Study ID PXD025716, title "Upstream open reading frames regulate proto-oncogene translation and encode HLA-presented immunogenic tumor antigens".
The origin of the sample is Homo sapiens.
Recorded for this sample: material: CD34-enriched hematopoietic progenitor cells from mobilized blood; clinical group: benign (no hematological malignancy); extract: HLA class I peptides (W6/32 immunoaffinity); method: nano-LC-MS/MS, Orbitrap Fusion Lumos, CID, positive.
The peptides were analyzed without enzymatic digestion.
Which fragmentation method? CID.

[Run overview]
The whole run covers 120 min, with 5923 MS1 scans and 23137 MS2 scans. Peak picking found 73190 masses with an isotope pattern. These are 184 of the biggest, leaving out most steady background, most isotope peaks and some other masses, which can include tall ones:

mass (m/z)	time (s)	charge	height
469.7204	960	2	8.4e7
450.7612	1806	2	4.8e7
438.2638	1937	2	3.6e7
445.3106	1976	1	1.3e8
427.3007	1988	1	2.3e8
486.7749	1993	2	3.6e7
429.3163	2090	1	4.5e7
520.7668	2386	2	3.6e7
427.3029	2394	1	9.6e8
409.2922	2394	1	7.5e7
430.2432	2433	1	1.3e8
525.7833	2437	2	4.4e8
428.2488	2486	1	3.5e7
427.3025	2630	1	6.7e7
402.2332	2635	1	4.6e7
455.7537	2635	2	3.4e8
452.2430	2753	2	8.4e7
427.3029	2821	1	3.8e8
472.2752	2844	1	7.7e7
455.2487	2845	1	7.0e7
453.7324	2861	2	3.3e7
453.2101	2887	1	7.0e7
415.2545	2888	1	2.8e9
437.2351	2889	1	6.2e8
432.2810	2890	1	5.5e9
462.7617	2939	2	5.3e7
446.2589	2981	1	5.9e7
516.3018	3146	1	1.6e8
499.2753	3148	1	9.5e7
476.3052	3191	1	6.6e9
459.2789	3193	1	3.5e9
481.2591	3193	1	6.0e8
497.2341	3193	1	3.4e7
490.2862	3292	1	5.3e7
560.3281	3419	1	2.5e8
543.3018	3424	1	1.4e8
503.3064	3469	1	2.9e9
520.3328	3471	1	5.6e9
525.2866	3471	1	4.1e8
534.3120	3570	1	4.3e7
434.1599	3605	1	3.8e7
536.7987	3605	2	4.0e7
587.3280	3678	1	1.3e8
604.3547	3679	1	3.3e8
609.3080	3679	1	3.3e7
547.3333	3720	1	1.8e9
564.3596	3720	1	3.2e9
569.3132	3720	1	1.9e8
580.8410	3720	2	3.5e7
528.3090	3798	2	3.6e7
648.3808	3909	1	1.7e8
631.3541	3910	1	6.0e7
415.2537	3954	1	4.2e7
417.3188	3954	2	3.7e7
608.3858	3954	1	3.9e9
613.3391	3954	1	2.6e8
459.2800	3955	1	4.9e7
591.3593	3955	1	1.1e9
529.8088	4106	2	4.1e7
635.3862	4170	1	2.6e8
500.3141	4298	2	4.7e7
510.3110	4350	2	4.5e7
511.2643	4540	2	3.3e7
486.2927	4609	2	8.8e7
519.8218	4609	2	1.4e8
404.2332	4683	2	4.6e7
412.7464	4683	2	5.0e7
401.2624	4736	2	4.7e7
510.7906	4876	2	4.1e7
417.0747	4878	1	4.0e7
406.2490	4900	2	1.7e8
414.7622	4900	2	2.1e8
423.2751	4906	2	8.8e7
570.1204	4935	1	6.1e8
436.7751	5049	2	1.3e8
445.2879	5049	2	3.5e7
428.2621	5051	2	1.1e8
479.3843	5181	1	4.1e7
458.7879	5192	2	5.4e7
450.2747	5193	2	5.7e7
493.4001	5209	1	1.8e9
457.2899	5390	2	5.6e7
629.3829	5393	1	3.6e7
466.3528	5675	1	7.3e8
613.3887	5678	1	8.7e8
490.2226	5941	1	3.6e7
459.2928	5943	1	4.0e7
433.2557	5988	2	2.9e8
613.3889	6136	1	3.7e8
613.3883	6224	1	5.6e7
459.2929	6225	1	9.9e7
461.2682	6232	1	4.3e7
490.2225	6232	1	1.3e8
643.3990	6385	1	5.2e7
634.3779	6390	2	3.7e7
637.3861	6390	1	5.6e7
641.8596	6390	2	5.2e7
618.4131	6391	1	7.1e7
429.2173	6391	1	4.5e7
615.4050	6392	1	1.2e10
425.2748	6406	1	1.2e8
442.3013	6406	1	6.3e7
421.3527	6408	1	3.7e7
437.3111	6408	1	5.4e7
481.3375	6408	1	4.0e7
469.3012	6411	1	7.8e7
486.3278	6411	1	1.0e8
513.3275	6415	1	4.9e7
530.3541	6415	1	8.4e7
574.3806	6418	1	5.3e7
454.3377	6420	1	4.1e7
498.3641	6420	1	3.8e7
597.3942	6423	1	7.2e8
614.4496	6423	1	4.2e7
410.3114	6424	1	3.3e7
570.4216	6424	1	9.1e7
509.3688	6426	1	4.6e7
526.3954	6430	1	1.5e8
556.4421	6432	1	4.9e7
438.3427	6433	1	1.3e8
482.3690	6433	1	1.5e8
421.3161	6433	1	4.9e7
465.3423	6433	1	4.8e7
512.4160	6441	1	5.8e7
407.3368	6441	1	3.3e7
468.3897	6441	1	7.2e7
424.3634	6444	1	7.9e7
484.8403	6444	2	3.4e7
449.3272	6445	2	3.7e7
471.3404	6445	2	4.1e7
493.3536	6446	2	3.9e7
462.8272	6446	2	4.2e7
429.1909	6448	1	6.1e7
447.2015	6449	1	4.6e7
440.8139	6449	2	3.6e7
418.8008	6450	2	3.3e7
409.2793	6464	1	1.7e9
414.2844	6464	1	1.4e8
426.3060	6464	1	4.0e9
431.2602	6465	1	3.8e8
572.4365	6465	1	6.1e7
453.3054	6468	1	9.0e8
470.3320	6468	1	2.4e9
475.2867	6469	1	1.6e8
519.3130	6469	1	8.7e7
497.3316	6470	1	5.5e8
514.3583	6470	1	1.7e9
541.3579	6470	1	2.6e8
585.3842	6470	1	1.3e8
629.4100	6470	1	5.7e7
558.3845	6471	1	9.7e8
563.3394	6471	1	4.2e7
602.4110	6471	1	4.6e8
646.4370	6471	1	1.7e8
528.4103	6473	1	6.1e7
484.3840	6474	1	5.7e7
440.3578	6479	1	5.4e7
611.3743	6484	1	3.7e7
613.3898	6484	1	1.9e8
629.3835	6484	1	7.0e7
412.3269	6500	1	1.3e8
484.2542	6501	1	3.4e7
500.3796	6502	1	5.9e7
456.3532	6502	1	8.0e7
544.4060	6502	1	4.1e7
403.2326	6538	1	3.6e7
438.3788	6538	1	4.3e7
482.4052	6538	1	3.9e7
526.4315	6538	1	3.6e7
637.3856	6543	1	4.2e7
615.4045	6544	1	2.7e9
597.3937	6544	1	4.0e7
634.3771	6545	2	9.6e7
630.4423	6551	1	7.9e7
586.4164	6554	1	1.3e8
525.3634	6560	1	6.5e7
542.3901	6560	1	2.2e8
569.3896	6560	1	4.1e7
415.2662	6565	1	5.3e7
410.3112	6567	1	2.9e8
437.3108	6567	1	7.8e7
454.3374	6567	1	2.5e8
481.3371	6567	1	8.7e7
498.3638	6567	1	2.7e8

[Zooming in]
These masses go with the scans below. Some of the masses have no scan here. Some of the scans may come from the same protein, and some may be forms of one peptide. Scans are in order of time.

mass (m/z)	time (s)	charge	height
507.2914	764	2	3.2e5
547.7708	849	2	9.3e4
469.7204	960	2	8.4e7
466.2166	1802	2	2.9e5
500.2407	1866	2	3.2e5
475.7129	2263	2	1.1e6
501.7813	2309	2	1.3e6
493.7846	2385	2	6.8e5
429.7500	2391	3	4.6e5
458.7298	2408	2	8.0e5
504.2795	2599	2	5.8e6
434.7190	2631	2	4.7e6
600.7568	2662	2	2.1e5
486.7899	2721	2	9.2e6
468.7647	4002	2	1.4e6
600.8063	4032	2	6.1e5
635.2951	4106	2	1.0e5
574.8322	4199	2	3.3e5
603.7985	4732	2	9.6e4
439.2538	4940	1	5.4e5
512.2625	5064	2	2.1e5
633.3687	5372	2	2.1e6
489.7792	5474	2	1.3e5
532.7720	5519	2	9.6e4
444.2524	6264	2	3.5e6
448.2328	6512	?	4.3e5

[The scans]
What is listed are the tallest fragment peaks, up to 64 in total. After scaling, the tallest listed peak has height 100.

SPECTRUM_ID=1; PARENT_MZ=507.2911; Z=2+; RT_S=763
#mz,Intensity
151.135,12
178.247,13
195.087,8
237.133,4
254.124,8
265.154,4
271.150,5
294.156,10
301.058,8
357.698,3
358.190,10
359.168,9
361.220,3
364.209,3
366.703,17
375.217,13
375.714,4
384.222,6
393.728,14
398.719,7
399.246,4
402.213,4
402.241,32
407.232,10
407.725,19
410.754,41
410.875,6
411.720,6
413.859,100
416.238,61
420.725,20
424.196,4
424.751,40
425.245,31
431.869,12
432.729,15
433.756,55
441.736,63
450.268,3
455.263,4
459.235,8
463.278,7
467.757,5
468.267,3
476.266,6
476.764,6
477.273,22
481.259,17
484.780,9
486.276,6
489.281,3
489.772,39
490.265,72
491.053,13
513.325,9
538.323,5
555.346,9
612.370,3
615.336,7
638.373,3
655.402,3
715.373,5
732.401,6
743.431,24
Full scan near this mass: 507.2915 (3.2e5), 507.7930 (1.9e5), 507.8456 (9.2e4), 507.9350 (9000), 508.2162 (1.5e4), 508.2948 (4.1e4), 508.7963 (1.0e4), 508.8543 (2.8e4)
Peak labels:
y2: 265.154
y3: 402.213
y4: 459.235
y5: 615.336
y6: 743.431
y7^2: 450.268
b2: 271.150
b3: 399.246
b4: 555.346
b5: 612.370
b6^2: 375.217
b7^2: 424.751
b2-NH3: 254.124
b4-NH3: 538.323
b6-NH3: 732.401
b6-NH3^2: 366.703
b7-NH3^2: 416.238
int GHV: 294.156
Best candidate: NRKRGHVF 99%
Source protein: Elongation factor 2 (EEF2, P13639)

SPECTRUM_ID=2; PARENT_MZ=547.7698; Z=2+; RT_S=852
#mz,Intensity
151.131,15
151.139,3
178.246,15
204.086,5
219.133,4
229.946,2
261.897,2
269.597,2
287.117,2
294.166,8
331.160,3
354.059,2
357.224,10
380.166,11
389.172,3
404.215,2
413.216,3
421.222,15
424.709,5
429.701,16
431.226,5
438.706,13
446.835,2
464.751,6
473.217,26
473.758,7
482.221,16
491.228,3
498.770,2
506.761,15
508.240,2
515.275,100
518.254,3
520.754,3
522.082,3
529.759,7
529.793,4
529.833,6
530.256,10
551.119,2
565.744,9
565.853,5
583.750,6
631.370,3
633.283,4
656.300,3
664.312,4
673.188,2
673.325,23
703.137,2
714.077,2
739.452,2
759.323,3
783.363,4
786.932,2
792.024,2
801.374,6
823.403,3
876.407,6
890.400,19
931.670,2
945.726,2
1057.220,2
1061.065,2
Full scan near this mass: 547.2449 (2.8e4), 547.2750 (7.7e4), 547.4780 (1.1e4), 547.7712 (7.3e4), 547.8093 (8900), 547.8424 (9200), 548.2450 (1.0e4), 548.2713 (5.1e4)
Peak labels:
y2: 219.133
y7: 664.312
y8: 801.374
b2: 294.166
b3: 431.226
b4: 518.254
b5: 633.283
b7^2: 389.172
b8: 876.407
b8^2: 438.706
b9^2: 482.221
y8-H2O: 783.363
b3-H2O: 413.216
b7-H2O: 759.323
b7-H2O^2: 380.166
b8-H2O^2: 429.701
b9-H2O^2: 473.217
int GSVS: 331.160
Best candidate: RHHSDGSVSL 99%
Source protein: Tapasin (TAPBP, O15533)

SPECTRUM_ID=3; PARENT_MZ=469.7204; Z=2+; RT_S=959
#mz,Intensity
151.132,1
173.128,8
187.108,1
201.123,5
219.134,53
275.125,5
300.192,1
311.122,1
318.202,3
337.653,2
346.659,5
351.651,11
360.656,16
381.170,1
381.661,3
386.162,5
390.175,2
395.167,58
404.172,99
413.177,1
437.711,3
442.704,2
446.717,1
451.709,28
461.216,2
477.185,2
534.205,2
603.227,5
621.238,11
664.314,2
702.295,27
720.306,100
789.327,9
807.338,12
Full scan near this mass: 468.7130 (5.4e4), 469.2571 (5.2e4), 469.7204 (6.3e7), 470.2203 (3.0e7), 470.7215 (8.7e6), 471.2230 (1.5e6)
Against scan 2, this peptide measures about 156.10 Da lighter. Recurring here: scan 2's y2 and y7. Moved by the same mass, divided by the ion's charge: that scan's b3 to 275.125 (b2 here), b5 to 477.185 (b4 here), b7^2 to 311.122 (b6^2 here), b8 to 720.306 (b7 here), b8^2 to 360.656 (b7^2 here).
Peak labels:
y2: 219.134
y3: 318.202
y7: 664.314
b2: 275.125
b4: 477.185
b5: 534.205
b6: 621.238
b6^2: 311.122
b7: 720.306
b7^2: 360.656
b8: 807.338
b8^2: 404.172
y2-H2O: 201.123
y3-H2O: 300.192
b6-H2O: 603.227
b7-H2O: 702.295
b7-H2O^2: 351.651
b8-H2O: 789.327
b8-H2O^2: 395.167
int SV: 187.108
Best candidate: HHSDGSVSL 99%
Source protein: Tapasin (TAPBP, O15533)

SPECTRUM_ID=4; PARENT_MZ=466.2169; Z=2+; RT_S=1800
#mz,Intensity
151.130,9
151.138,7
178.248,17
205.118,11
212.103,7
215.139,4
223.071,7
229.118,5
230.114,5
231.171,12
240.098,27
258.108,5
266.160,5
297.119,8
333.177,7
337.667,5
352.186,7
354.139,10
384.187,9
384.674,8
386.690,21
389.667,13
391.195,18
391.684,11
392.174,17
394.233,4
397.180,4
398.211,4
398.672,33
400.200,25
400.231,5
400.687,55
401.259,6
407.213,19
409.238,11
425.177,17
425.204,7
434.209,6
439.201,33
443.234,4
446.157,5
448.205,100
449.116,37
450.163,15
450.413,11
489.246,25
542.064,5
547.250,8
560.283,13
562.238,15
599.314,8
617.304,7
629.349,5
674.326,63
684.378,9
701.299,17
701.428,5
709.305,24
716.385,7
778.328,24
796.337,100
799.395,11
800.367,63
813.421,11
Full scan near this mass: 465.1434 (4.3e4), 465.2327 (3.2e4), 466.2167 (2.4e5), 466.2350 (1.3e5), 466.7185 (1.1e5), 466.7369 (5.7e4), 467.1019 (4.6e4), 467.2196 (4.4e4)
Peak labels:
y2: 205.118
y3: 352.186
y4: 489.246
y5: 560.283
y6: 617.304
y7: 674.326
y7^2: 337.667
b2: 258.108
b2-H2O: 240.098
b3-H2O: 297.119
b4-H2O: 354.139
b5-H2O: 425.177
b6-H2O: 562.238
b7-H2O: 709.305
b8-H2O: 796.337
b8-H2O^2: 398.672
a2: 230.114
Best candidate: EQGGAHFSV 99%
Source protein: X-ray repair cross-complementing protein 5 (XRCC5, P13010)

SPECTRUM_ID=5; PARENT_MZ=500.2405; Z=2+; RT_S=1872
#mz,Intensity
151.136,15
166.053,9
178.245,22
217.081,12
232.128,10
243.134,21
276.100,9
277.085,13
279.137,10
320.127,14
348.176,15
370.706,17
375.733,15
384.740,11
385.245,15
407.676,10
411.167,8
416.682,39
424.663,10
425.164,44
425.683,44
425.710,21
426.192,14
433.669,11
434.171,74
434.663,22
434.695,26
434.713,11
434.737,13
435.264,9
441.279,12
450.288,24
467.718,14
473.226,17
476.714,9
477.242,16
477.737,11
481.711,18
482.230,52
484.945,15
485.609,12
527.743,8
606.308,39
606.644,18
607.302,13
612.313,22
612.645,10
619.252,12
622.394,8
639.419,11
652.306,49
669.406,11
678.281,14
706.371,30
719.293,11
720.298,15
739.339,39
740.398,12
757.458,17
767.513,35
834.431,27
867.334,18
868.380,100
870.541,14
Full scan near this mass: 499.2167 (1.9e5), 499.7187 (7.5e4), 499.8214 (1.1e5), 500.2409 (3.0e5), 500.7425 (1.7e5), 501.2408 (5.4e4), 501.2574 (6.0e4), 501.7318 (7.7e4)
Peak labels:
y3: 348.176
b6: 652.306
b7: 739.339
b8: 868.380
b8^2: 434.695
y2-H2O: 243.134
Best candidate: SRSSSFSEL 90%
Source protein: EEIG family member 2 (EEIG2, Q5T8I3)
Likely also present: KLLGNIKNV (2+), giving y2 232.128, b6 639.419, y7 757.458, b7 767.513, y8 870.541

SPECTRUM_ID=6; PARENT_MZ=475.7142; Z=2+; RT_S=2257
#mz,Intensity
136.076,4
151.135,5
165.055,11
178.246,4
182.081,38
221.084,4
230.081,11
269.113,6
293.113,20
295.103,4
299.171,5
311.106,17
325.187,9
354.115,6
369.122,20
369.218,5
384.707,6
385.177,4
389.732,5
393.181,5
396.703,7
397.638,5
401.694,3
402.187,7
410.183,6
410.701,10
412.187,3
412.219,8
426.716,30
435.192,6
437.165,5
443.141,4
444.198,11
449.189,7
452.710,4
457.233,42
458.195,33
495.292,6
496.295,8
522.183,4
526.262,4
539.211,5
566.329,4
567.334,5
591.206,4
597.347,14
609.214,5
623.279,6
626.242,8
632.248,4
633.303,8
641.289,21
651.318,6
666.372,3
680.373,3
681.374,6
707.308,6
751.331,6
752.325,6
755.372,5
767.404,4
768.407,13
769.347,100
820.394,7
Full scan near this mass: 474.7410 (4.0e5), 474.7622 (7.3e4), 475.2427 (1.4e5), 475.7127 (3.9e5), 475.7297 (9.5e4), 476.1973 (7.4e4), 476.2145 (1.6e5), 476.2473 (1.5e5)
Peak labels:
y1: 182.081
y5: 539.211
y6: 626.242
b3: 325.187
b4: 412.219
b6: 526.262
b7: 641.289
b8: 769.347
y2-NH3: 293.113
y5-NH3: 522.183
y6-NH3: 609.214
b7-H2O: 623.279
b8-H2O: 751.331
b8-NH3: 752.325
immonium Y: 136.076
Best candidate: NPLSGGDQY 98%
Source protein: X-ray repair cross-complementing protein 5 (XRCC5, P13010)
Likely also present: QVAPVANSY (2+), giving y2 269.113, b3 299.171, b5 495.292, b6 566.329, b7 680.373, b8 767.404

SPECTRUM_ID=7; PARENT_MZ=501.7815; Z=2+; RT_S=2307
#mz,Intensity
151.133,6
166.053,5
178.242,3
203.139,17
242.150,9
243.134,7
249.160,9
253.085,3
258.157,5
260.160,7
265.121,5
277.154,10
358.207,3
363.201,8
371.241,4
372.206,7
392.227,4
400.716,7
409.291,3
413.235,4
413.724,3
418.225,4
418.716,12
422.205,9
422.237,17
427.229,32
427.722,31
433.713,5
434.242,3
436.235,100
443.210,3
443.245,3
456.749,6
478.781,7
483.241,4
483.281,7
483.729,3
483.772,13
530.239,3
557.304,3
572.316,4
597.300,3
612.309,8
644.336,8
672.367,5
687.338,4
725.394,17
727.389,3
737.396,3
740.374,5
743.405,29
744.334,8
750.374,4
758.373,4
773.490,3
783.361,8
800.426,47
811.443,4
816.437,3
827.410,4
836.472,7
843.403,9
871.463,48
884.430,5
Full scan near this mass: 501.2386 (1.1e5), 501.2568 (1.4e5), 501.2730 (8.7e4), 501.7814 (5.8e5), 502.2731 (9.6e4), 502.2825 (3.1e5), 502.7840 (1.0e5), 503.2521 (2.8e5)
Peak labels:
y2: 203.139
b2: 258.157
b5: 572.316
b6: 687.338
b7: 800.426
b7^2: 400.716
b8: 871.463
b8^2: 436.235
y4-H2O: 413.235
b4-NH3: 427.229
b8-NH3^2: 427.722
Best candidate: TRVSQDIAL 85%
Source protein: Pyrin (MEFV, O15553)

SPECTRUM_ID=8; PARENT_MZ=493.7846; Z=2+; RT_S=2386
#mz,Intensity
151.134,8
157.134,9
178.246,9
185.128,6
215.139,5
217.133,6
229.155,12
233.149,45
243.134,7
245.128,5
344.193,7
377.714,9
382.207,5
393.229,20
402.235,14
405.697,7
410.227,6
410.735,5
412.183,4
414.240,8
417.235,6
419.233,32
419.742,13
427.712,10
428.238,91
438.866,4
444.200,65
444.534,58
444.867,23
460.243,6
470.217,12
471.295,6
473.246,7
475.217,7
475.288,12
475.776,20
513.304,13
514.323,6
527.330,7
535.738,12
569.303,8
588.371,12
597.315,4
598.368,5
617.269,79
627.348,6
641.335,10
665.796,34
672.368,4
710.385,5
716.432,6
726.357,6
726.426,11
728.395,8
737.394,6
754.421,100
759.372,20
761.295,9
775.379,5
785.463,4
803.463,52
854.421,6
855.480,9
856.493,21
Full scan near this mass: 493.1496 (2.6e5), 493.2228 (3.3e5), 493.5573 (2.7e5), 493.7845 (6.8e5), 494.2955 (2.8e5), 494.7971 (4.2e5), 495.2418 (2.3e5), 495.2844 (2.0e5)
Peak labels:
y2: 233.149
y5: 514.323
b4: 473.246
b6: 641.335
b7: 754.421
b7^2: 377.714
b8^2: 428.238
y2-H2O: 215.139
b7-NH3: 737.394
b8-H2O^2: 419.233
a7: 726.426
Best candidate: QRSTPAITL 95%
Source protein: NADH-cytochrome b5 reductase 3 (CYB5R3, P00387)
Likely also present: ALSQINTKL (2+), giving b2 185.128, y4 475.288, b5 513.304, y5 588.371, b6 627.348, y6 716.432, b7 728.395, y7 803.463, b8 856.493

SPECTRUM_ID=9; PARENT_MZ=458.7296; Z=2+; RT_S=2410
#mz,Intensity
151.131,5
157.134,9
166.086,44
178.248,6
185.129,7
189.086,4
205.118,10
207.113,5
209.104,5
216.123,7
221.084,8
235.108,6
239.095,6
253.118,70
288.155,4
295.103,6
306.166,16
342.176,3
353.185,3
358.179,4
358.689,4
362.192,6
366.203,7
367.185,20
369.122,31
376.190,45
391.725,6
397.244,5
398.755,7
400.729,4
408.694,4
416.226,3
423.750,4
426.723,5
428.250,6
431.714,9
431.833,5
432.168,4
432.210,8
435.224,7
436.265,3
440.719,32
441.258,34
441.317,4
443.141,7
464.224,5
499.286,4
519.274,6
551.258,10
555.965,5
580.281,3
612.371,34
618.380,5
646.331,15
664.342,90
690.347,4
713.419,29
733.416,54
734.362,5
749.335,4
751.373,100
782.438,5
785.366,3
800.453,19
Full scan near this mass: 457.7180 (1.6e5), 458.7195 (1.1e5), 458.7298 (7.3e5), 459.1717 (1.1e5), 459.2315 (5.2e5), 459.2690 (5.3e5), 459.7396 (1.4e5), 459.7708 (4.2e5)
Peak labels:
y1: 166.086
y2: 253.118
y3: 366.203
b2: 209.104
b5: 464.224
b6: 551.258
b7: 664.342
b8: 751.373
b8^2: 376.190
y2-H2O: 235.108
y4-H2O: 435.224
y7-H2O: 690.347
b7-H2O: 646.331
b8-H2O^2: 367.185
int SLS: 288.155
Best candidate: AHSPASLSF 99%
Source protein: Protein mono-ADP-ribosyltransferase PARP4 (PARP4, Q9UKK3)
Likely also present: ALDKALTSV (2+), giving b2 185.129, y2 205.118, y3 306.166, b4 428.250, b5 499.286, b6 612.371, y6 618.380, b7 713.419, b8 800.453

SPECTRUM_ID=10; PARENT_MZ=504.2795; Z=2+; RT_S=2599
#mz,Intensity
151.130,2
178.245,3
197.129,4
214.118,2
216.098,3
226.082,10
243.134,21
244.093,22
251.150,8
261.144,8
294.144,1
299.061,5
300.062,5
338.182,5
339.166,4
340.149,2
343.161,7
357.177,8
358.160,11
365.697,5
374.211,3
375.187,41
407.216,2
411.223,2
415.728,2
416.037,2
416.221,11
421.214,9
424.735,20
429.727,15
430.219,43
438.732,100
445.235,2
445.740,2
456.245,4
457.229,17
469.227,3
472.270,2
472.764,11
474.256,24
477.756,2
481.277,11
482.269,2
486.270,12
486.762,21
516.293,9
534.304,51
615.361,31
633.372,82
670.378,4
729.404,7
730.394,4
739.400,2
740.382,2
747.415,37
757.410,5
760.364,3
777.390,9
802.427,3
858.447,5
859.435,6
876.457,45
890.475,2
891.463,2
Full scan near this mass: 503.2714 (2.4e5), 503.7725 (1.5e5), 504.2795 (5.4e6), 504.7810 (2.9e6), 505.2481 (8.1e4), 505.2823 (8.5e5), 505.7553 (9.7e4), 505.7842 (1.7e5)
Peak labels:
y2: 261.144
y3: 375.187
y4: 474.256
y6: 670.378
y7: 757.410
b2: 251.150
b3: 338.182
b5: 534.304
b6: 633.372
b7: 747.415
b7^2: 374.211
b8: 876.457
b8^2: 438.732
y2-H2O: 243.134
y3-H2O: 357.177
y3-NH3: 358.160
y4-H2O: 456.245
y4-NH3: 457.229
y7-H2O: 739.400
y7-NH3: 740.382
b5-H2O: 516.293
b6-H2O: 615.361
b7-H2O: 729.404
b7-NH3: 730.394
b7-NH3^2: 365.697
b8-H2O: 858.447
b8-NH3: 859.435
b8-H2O^2: 429.727
b8-NH3^2: 430.219
int PV: 197.129
int VN: 214.118
int NE-CO: 216.098
int NE-H2O: 226.082
int NE: 244.093
int VNE: 343.161
Best candidate: IHSPVVNEL 99%
Source protein: Nucleolar protein 58 (NOP58, Q9Y2X3)

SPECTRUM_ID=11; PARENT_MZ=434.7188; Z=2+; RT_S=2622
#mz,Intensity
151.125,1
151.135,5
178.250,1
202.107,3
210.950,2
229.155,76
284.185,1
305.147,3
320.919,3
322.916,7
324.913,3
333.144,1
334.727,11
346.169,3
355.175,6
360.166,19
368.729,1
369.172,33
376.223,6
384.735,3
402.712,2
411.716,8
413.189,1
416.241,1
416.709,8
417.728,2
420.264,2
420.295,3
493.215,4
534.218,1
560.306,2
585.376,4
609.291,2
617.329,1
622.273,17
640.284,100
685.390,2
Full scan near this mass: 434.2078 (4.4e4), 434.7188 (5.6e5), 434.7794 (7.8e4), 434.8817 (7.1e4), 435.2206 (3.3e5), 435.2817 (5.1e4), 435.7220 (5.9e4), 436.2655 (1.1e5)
Peak labels:
y2: 229.155
y3: 376.223
y5: 560.306
y6: 617.329
b6: 493.215
b7: 640.284
b8^2: 369.172
b7-H2O: 622.273
b8-H2O^2: 360.166
Best candidate: GGHGPSFPL 99%
Source protein: X-ray repair cross-complementing protein 5 (XRCC5, P13010)

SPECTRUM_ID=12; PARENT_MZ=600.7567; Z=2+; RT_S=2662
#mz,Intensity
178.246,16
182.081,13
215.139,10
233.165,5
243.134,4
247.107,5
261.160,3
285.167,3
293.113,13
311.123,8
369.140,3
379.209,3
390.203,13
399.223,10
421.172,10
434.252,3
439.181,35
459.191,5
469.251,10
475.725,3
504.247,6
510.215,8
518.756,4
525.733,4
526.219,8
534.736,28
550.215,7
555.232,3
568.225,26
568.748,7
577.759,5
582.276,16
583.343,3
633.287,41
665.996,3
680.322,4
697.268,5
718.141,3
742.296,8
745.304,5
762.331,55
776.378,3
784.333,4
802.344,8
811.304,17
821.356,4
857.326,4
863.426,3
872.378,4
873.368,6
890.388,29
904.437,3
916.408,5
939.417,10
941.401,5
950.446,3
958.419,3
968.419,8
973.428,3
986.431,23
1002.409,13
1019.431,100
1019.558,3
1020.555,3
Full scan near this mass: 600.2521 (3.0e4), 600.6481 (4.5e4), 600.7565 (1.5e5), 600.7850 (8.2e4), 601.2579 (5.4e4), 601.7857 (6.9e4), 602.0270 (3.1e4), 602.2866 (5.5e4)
Peak labels:
y1: 182.081
y2: 311.123
y3: 439.181
y4: 568.225
y5: 697.268
y6: 811.304
b2: 261.160
b3: 390.203
b4: 504.247
b5: 633.287
b6: 762.331
b7: 890.388
b8: 1019.431
y2-H2O: 293.113
y3-H2O: 421.172
y4-H2O: 550.215
b6-NH3: 745.304
b7-H2O: 872.378
b7-NH3: 873.368
b8-NH3: 1002.409
a2: 233.165
int IE-CO: 215.139
int IE: 243.134
Best candidate: FIENEEQEY 99%
Source protein: Annexin A1 (ANXA1, P04083)

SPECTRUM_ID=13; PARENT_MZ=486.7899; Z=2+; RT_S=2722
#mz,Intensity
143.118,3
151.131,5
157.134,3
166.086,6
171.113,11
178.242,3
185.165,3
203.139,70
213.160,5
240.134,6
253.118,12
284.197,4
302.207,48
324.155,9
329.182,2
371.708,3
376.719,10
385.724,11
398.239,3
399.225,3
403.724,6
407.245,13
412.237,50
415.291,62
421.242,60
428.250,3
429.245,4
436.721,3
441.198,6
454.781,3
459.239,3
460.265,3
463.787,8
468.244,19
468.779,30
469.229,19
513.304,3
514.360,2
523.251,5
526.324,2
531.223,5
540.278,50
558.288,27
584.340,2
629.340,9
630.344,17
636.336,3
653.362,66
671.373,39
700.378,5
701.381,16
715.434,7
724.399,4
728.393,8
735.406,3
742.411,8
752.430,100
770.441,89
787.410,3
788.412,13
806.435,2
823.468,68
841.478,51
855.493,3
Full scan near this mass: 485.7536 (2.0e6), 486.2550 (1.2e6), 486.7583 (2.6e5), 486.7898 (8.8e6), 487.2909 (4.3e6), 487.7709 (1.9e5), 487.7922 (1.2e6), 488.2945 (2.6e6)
Peak labels:
y2: 203.139
y3: 302.207
y4: 415.291
y5: 514.360
y7: 715.434
b5: 558.288
b6: 671.373
b7: 770.441
b7^2: 385.724
b8: 841.478
b8^2: 421.242
y3-H2O: 284.197
b2-H2O: 240.134
b5-H2O: 540.278
b6-H2O: 653.362
b7-H2O: 752.430
b7-H2O^2: 376.719
b8-H2O: 823.468
b8-H2O^2: 412.237
int VA-CO: 143.118
int VA: 171.113
int VI-CO: 185.165
int VI: 213.160
int KSNV: 429.245
Best candidate: EKSNVIVAL 99%
Source protein: Sortilin-related receptor (SORL1, Q92673)

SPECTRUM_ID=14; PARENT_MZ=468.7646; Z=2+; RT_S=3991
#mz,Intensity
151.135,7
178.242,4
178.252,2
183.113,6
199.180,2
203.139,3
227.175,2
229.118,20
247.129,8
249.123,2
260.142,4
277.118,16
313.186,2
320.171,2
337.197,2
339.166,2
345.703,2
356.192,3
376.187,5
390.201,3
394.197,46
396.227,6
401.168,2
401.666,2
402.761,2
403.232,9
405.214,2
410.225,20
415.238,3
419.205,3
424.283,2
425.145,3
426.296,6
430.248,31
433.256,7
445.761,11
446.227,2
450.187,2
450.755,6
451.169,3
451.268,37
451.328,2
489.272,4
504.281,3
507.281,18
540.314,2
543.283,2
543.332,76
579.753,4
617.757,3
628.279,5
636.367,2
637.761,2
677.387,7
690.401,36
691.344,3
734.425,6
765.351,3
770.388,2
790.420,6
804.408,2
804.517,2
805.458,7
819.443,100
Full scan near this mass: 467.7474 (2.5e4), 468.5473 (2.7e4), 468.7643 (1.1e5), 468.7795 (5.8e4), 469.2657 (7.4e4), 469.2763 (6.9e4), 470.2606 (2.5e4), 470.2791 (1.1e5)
Peak labels:
y2: 247.129
y3: 394.197
y4: 507.281
y6: 677.387
b2: 260.142
b4: 430.248
b5: 543.332
b6: 690.401
b6^2: 345.703
b7: 819.443
b7^2: 410.225
y2-H2O: 229.118
y3-H2O: 376.187
y4-H2O: 489.272
y7-H2O: 790.420
int LI-CO: 199.180
int LI: 227.175
int FE-CO: 249.123
int FE: 277.118
int IFE: 390.201
int MGLI: 415.238
Best candidate: KMGLIFEV 99%
Source protein: Transmembrane emp24 domain-containing protein 2 (TMED2, Q15363)

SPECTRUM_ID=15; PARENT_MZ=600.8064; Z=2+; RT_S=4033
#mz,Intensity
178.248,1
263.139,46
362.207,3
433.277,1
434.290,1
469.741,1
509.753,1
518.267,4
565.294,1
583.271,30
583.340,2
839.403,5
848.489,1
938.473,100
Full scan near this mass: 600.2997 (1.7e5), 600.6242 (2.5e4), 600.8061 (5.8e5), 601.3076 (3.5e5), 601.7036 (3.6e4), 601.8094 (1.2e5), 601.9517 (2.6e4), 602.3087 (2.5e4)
Peak labels:
y2: 263.139
y3: 362.207
b7: 839.403
b8: 938.473
b8^2: 469.741
b9^2: 518.267
b9-NH3^2: 509.753
Best candidate: FRYGSDIVPF 90%
Source protein: X-ray repair cross-complementing protein 5 (XRCC5, P13010)

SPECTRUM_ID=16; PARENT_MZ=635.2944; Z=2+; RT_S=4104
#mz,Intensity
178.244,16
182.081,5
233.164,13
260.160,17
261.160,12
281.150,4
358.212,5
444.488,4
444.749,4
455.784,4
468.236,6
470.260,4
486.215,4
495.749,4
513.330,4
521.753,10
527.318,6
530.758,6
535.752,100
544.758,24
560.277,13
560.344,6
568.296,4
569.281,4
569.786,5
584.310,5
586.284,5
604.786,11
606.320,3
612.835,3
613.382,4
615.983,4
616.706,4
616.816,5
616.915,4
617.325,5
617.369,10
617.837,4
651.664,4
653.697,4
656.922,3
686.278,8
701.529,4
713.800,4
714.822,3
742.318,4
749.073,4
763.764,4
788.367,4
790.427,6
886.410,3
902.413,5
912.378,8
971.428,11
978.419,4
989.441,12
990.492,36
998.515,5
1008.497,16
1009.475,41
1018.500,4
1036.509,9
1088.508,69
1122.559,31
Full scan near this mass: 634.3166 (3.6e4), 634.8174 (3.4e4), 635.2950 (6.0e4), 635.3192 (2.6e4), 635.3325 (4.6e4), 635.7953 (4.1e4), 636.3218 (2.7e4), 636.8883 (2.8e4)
Peak labels:
y1: 182.081
y2: 281.150
y7: 686.278
y9: 912.378
b3: 358.212
b5: 584.310
b7: 788.367
b9: 902.413
b10: 989.441
b11: 1088.508
b10-H2O: 971.428
Best candidate: IPFPEGM(+15.99)GGSVY 99%
Source protein: Protein Hikeshi (HIKESHI, Q53FT3)

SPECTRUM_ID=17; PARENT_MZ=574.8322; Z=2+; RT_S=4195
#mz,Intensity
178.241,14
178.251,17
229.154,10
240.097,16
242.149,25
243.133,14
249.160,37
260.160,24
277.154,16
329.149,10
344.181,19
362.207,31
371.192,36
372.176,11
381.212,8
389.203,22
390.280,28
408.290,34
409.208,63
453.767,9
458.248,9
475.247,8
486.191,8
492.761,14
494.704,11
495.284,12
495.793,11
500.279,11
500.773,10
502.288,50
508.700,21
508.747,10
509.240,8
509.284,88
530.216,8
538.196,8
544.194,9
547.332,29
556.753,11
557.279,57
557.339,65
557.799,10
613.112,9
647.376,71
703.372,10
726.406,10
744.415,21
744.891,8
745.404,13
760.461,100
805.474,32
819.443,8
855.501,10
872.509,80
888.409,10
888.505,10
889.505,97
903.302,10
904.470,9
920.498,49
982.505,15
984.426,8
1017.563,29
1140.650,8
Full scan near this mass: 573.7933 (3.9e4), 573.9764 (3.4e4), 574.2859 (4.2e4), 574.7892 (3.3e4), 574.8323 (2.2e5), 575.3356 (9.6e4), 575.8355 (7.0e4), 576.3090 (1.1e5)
Peak labels:
y2: 260.160
y3: 389.203
y4: 502.288
y6: 744.415
y7: 872.509
b2: 277.154
b5: 647.376
b6: 760.461
b7: 889.505
b8: 1017.563
b8^2: 509.284
y2-H2O: 242.149
y2-NH3: 243.133
y3-H2O: 371.192
y3-NH3: 372.176
y6-H2O: 726.406
b8-H2O^2: 500.279
b8-NH3^2: 500.773
a2: 249.160
Best candidate: YLKEILEQL 99%
Source protein: Protein polybromo-1 (PBRM1, Q86U86)

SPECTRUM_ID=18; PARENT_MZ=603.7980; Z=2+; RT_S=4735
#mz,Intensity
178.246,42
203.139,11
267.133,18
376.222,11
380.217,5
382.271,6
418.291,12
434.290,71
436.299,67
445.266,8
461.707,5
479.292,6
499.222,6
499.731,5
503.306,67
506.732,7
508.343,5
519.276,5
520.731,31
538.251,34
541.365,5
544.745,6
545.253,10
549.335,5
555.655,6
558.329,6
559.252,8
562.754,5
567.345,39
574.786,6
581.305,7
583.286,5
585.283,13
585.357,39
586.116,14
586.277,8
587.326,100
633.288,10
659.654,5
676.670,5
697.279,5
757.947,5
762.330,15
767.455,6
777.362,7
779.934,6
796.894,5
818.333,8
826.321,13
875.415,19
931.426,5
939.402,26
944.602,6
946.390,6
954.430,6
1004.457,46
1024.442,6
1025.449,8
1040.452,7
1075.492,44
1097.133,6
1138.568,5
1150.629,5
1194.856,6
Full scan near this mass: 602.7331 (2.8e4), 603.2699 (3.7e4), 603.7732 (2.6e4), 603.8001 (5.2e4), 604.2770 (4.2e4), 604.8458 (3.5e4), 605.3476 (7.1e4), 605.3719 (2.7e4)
Peak labels:
y2: 203.139
y4: 445.266
b5: 633.288
b6: 762.330
b7: 875.415
b8: 1004.457
b9: 1075.492
Best candidate: FLDEQELEAL 90%; PDTYADVIEAL 10%
Source protein: Nucleobindin-2 (NUCB2, P80303)

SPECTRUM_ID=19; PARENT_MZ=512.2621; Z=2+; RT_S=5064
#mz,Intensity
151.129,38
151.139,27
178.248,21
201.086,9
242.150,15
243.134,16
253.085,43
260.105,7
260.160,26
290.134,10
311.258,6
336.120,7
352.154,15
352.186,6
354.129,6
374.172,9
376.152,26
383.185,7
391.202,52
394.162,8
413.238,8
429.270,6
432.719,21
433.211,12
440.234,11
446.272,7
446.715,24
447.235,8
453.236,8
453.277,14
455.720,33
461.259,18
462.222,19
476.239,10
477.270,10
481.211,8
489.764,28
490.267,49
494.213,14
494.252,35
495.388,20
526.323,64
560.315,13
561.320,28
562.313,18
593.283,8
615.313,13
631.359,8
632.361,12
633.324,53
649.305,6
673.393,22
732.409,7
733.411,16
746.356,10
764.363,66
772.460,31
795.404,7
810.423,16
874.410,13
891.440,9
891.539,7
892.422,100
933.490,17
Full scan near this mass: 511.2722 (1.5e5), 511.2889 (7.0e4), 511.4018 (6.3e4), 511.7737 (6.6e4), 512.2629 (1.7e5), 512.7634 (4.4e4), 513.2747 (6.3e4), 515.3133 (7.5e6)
Peak labels:
y2: 260.160
y3: 391.202
b4: 433.211
b6: 633.324
b7: 764.363
b8: 892.422
y2-H2O: 242.150
y2-NH3: 243.134
y3-NH3: 374.172
b6-H2O: 615.313
b7-H2O: 746.356
b8-H2O: 874.410
Best candidate: FLGDSIMQL 99%
Source protein: Ribonuclease 3 (DROSHA, Q9NRR4)

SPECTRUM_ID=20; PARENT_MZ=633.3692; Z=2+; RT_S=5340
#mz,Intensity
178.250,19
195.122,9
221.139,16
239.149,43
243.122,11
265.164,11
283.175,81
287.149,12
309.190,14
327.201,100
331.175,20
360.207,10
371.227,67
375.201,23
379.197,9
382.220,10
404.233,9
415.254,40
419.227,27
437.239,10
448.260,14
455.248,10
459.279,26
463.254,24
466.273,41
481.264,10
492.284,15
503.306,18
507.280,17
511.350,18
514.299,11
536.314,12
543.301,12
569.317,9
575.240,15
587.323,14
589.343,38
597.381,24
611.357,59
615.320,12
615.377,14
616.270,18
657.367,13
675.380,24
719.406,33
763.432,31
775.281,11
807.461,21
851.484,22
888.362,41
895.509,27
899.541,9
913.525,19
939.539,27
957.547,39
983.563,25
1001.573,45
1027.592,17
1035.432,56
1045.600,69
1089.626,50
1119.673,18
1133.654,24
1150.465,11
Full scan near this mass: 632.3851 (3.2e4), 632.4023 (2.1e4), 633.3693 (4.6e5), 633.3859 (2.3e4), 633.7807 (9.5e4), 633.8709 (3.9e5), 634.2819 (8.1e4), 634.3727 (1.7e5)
Peak labels: none made
Best candidate: not identified

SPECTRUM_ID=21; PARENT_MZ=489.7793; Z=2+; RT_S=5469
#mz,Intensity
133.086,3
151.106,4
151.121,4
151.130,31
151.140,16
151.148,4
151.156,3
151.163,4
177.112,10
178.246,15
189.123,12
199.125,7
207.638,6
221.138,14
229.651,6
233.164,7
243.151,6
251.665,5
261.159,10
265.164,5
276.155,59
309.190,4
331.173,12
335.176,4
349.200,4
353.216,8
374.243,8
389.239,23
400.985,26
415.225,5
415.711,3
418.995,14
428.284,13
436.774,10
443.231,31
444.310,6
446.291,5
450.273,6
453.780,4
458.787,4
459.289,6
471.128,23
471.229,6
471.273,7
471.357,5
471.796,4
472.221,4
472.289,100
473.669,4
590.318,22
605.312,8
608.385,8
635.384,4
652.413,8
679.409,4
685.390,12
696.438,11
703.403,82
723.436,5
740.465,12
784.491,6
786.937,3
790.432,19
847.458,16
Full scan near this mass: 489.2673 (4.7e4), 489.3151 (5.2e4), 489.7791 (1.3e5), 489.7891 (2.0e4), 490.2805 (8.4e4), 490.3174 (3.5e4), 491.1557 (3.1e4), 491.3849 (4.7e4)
Peak labels:
y2: 189.123
y3: 276.155
y4: 389.239
y6: 605.312
b2: 261.159
b3: 374.243
b5: 590.318
b6: 703.403
b7: 790.432
b8: 847.458
b2-H2O: 243.151
b6-H2O: 685.390
a2: 233.164
Best candidate: FLLDTISGL 99%
Source protein: Ribosomal oxygenase 2 (RIOX2, Q8IUF8)

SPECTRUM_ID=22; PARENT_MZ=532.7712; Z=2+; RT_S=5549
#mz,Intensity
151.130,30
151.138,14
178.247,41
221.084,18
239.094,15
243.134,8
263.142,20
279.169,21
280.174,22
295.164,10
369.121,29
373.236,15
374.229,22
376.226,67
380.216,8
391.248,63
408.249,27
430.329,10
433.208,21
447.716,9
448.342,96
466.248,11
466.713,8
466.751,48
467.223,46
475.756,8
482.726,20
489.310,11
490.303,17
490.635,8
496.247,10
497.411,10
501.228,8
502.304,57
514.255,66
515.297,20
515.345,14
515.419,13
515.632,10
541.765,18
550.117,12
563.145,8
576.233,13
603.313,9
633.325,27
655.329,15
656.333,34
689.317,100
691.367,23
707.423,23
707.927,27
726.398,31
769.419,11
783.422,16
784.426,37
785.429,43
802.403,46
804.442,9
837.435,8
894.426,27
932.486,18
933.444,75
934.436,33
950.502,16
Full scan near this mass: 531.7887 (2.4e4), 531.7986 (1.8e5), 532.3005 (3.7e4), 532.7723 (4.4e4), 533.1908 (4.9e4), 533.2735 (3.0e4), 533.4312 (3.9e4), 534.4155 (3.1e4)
Peak labels:
y2: 263.142
y3: 376.226
y4: 489.310
b5: 576.233
b6: 689.317
b7: 802.403
b8: 933.444
Best candidate: ALM(+15.99)DEILML 75%
Source protein: Nesprin-1 (SYNE1, Q8NF91), if the peptide is right

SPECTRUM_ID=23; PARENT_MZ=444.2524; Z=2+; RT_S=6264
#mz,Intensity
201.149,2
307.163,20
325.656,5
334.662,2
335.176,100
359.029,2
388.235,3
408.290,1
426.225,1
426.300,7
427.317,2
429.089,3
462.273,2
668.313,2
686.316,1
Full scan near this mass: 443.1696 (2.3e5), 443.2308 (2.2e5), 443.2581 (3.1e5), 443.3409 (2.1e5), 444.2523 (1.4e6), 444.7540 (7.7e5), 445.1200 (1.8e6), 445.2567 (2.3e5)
Peak labels: none made
Best candidate: unknown

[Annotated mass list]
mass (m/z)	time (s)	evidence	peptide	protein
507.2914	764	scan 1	NRKRGHVF	EEF2
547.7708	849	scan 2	RHHSDGSVSL	TAPBP
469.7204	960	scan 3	HHSDGSVSL	TAPBP
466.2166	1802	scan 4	EQGGAHFSV	XRCC5
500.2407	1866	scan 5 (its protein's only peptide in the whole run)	SRSSSFSEL	EEIG2 (rests on one peptide)
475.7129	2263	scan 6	NPLSGGDQY	XRCC5
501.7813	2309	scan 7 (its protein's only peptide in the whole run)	TRVSQDIAL	MEFV (rests on one peptide)
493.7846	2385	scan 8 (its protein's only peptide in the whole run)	QRSTPAITL	CYB5R3 (rests on one peptide)
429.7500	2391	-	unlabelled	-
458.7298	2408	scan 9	AHSPASLSF	PARP4
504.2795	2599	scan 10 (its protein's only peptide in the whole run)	IHSPVVNEL	NOP58 (rests on one peptide)
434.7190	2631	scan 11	GGHGPSFPL	XRCC5
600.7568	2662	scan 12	FIENEEQEY	ANXA1
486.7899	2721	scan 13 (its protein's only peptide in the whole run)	EKSNVIVAL	SORL1 (rests on one peptide)
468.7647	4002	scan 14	KMGLIFEV	TMED2
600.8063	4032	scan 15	FRYGSDIVPF	XRCC5
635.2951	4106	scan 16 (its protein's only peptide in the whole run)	IPFPEGM(+15.99)GGSVY	HIKESHI (rests on one peptide)
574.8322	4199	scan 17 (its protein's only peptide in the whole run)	YLKEILEQL	PBRM1 (rests on one peptide)
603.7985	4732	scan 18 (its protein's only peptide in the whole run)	FLDEQELEAL	NUCB2 (rests on one peptide)
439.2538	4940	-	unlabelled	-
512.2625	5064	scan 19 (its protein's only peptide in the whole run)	FLGDSIMQL	DROSHA (rests on one peptide)
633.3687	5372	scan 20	unlabelled	-
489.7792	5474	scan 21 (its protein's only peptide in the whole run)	FLLDTISGL	RIOX2 (rests on one peptide)
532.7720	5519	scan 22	ALM(+15.99)DEILML (uncertain)	SYNE1, if the peptide is right
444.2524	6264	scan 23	unlabelled	-
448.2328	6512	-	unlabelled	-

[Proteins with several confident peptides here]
- Scans 2 and 3: 2 peptides of Tapasin (TAPBP, O15533). These scans cover residues 353-362 of its 448 residues.
- Scans 4, 6, 11 and 15: 4 peptides of X-ray repair cross-complementing protein 5 (XRCC5, P13010). These scans cover residues 66-74, 186-194, 314-323 and 570-578 of its 732 residues.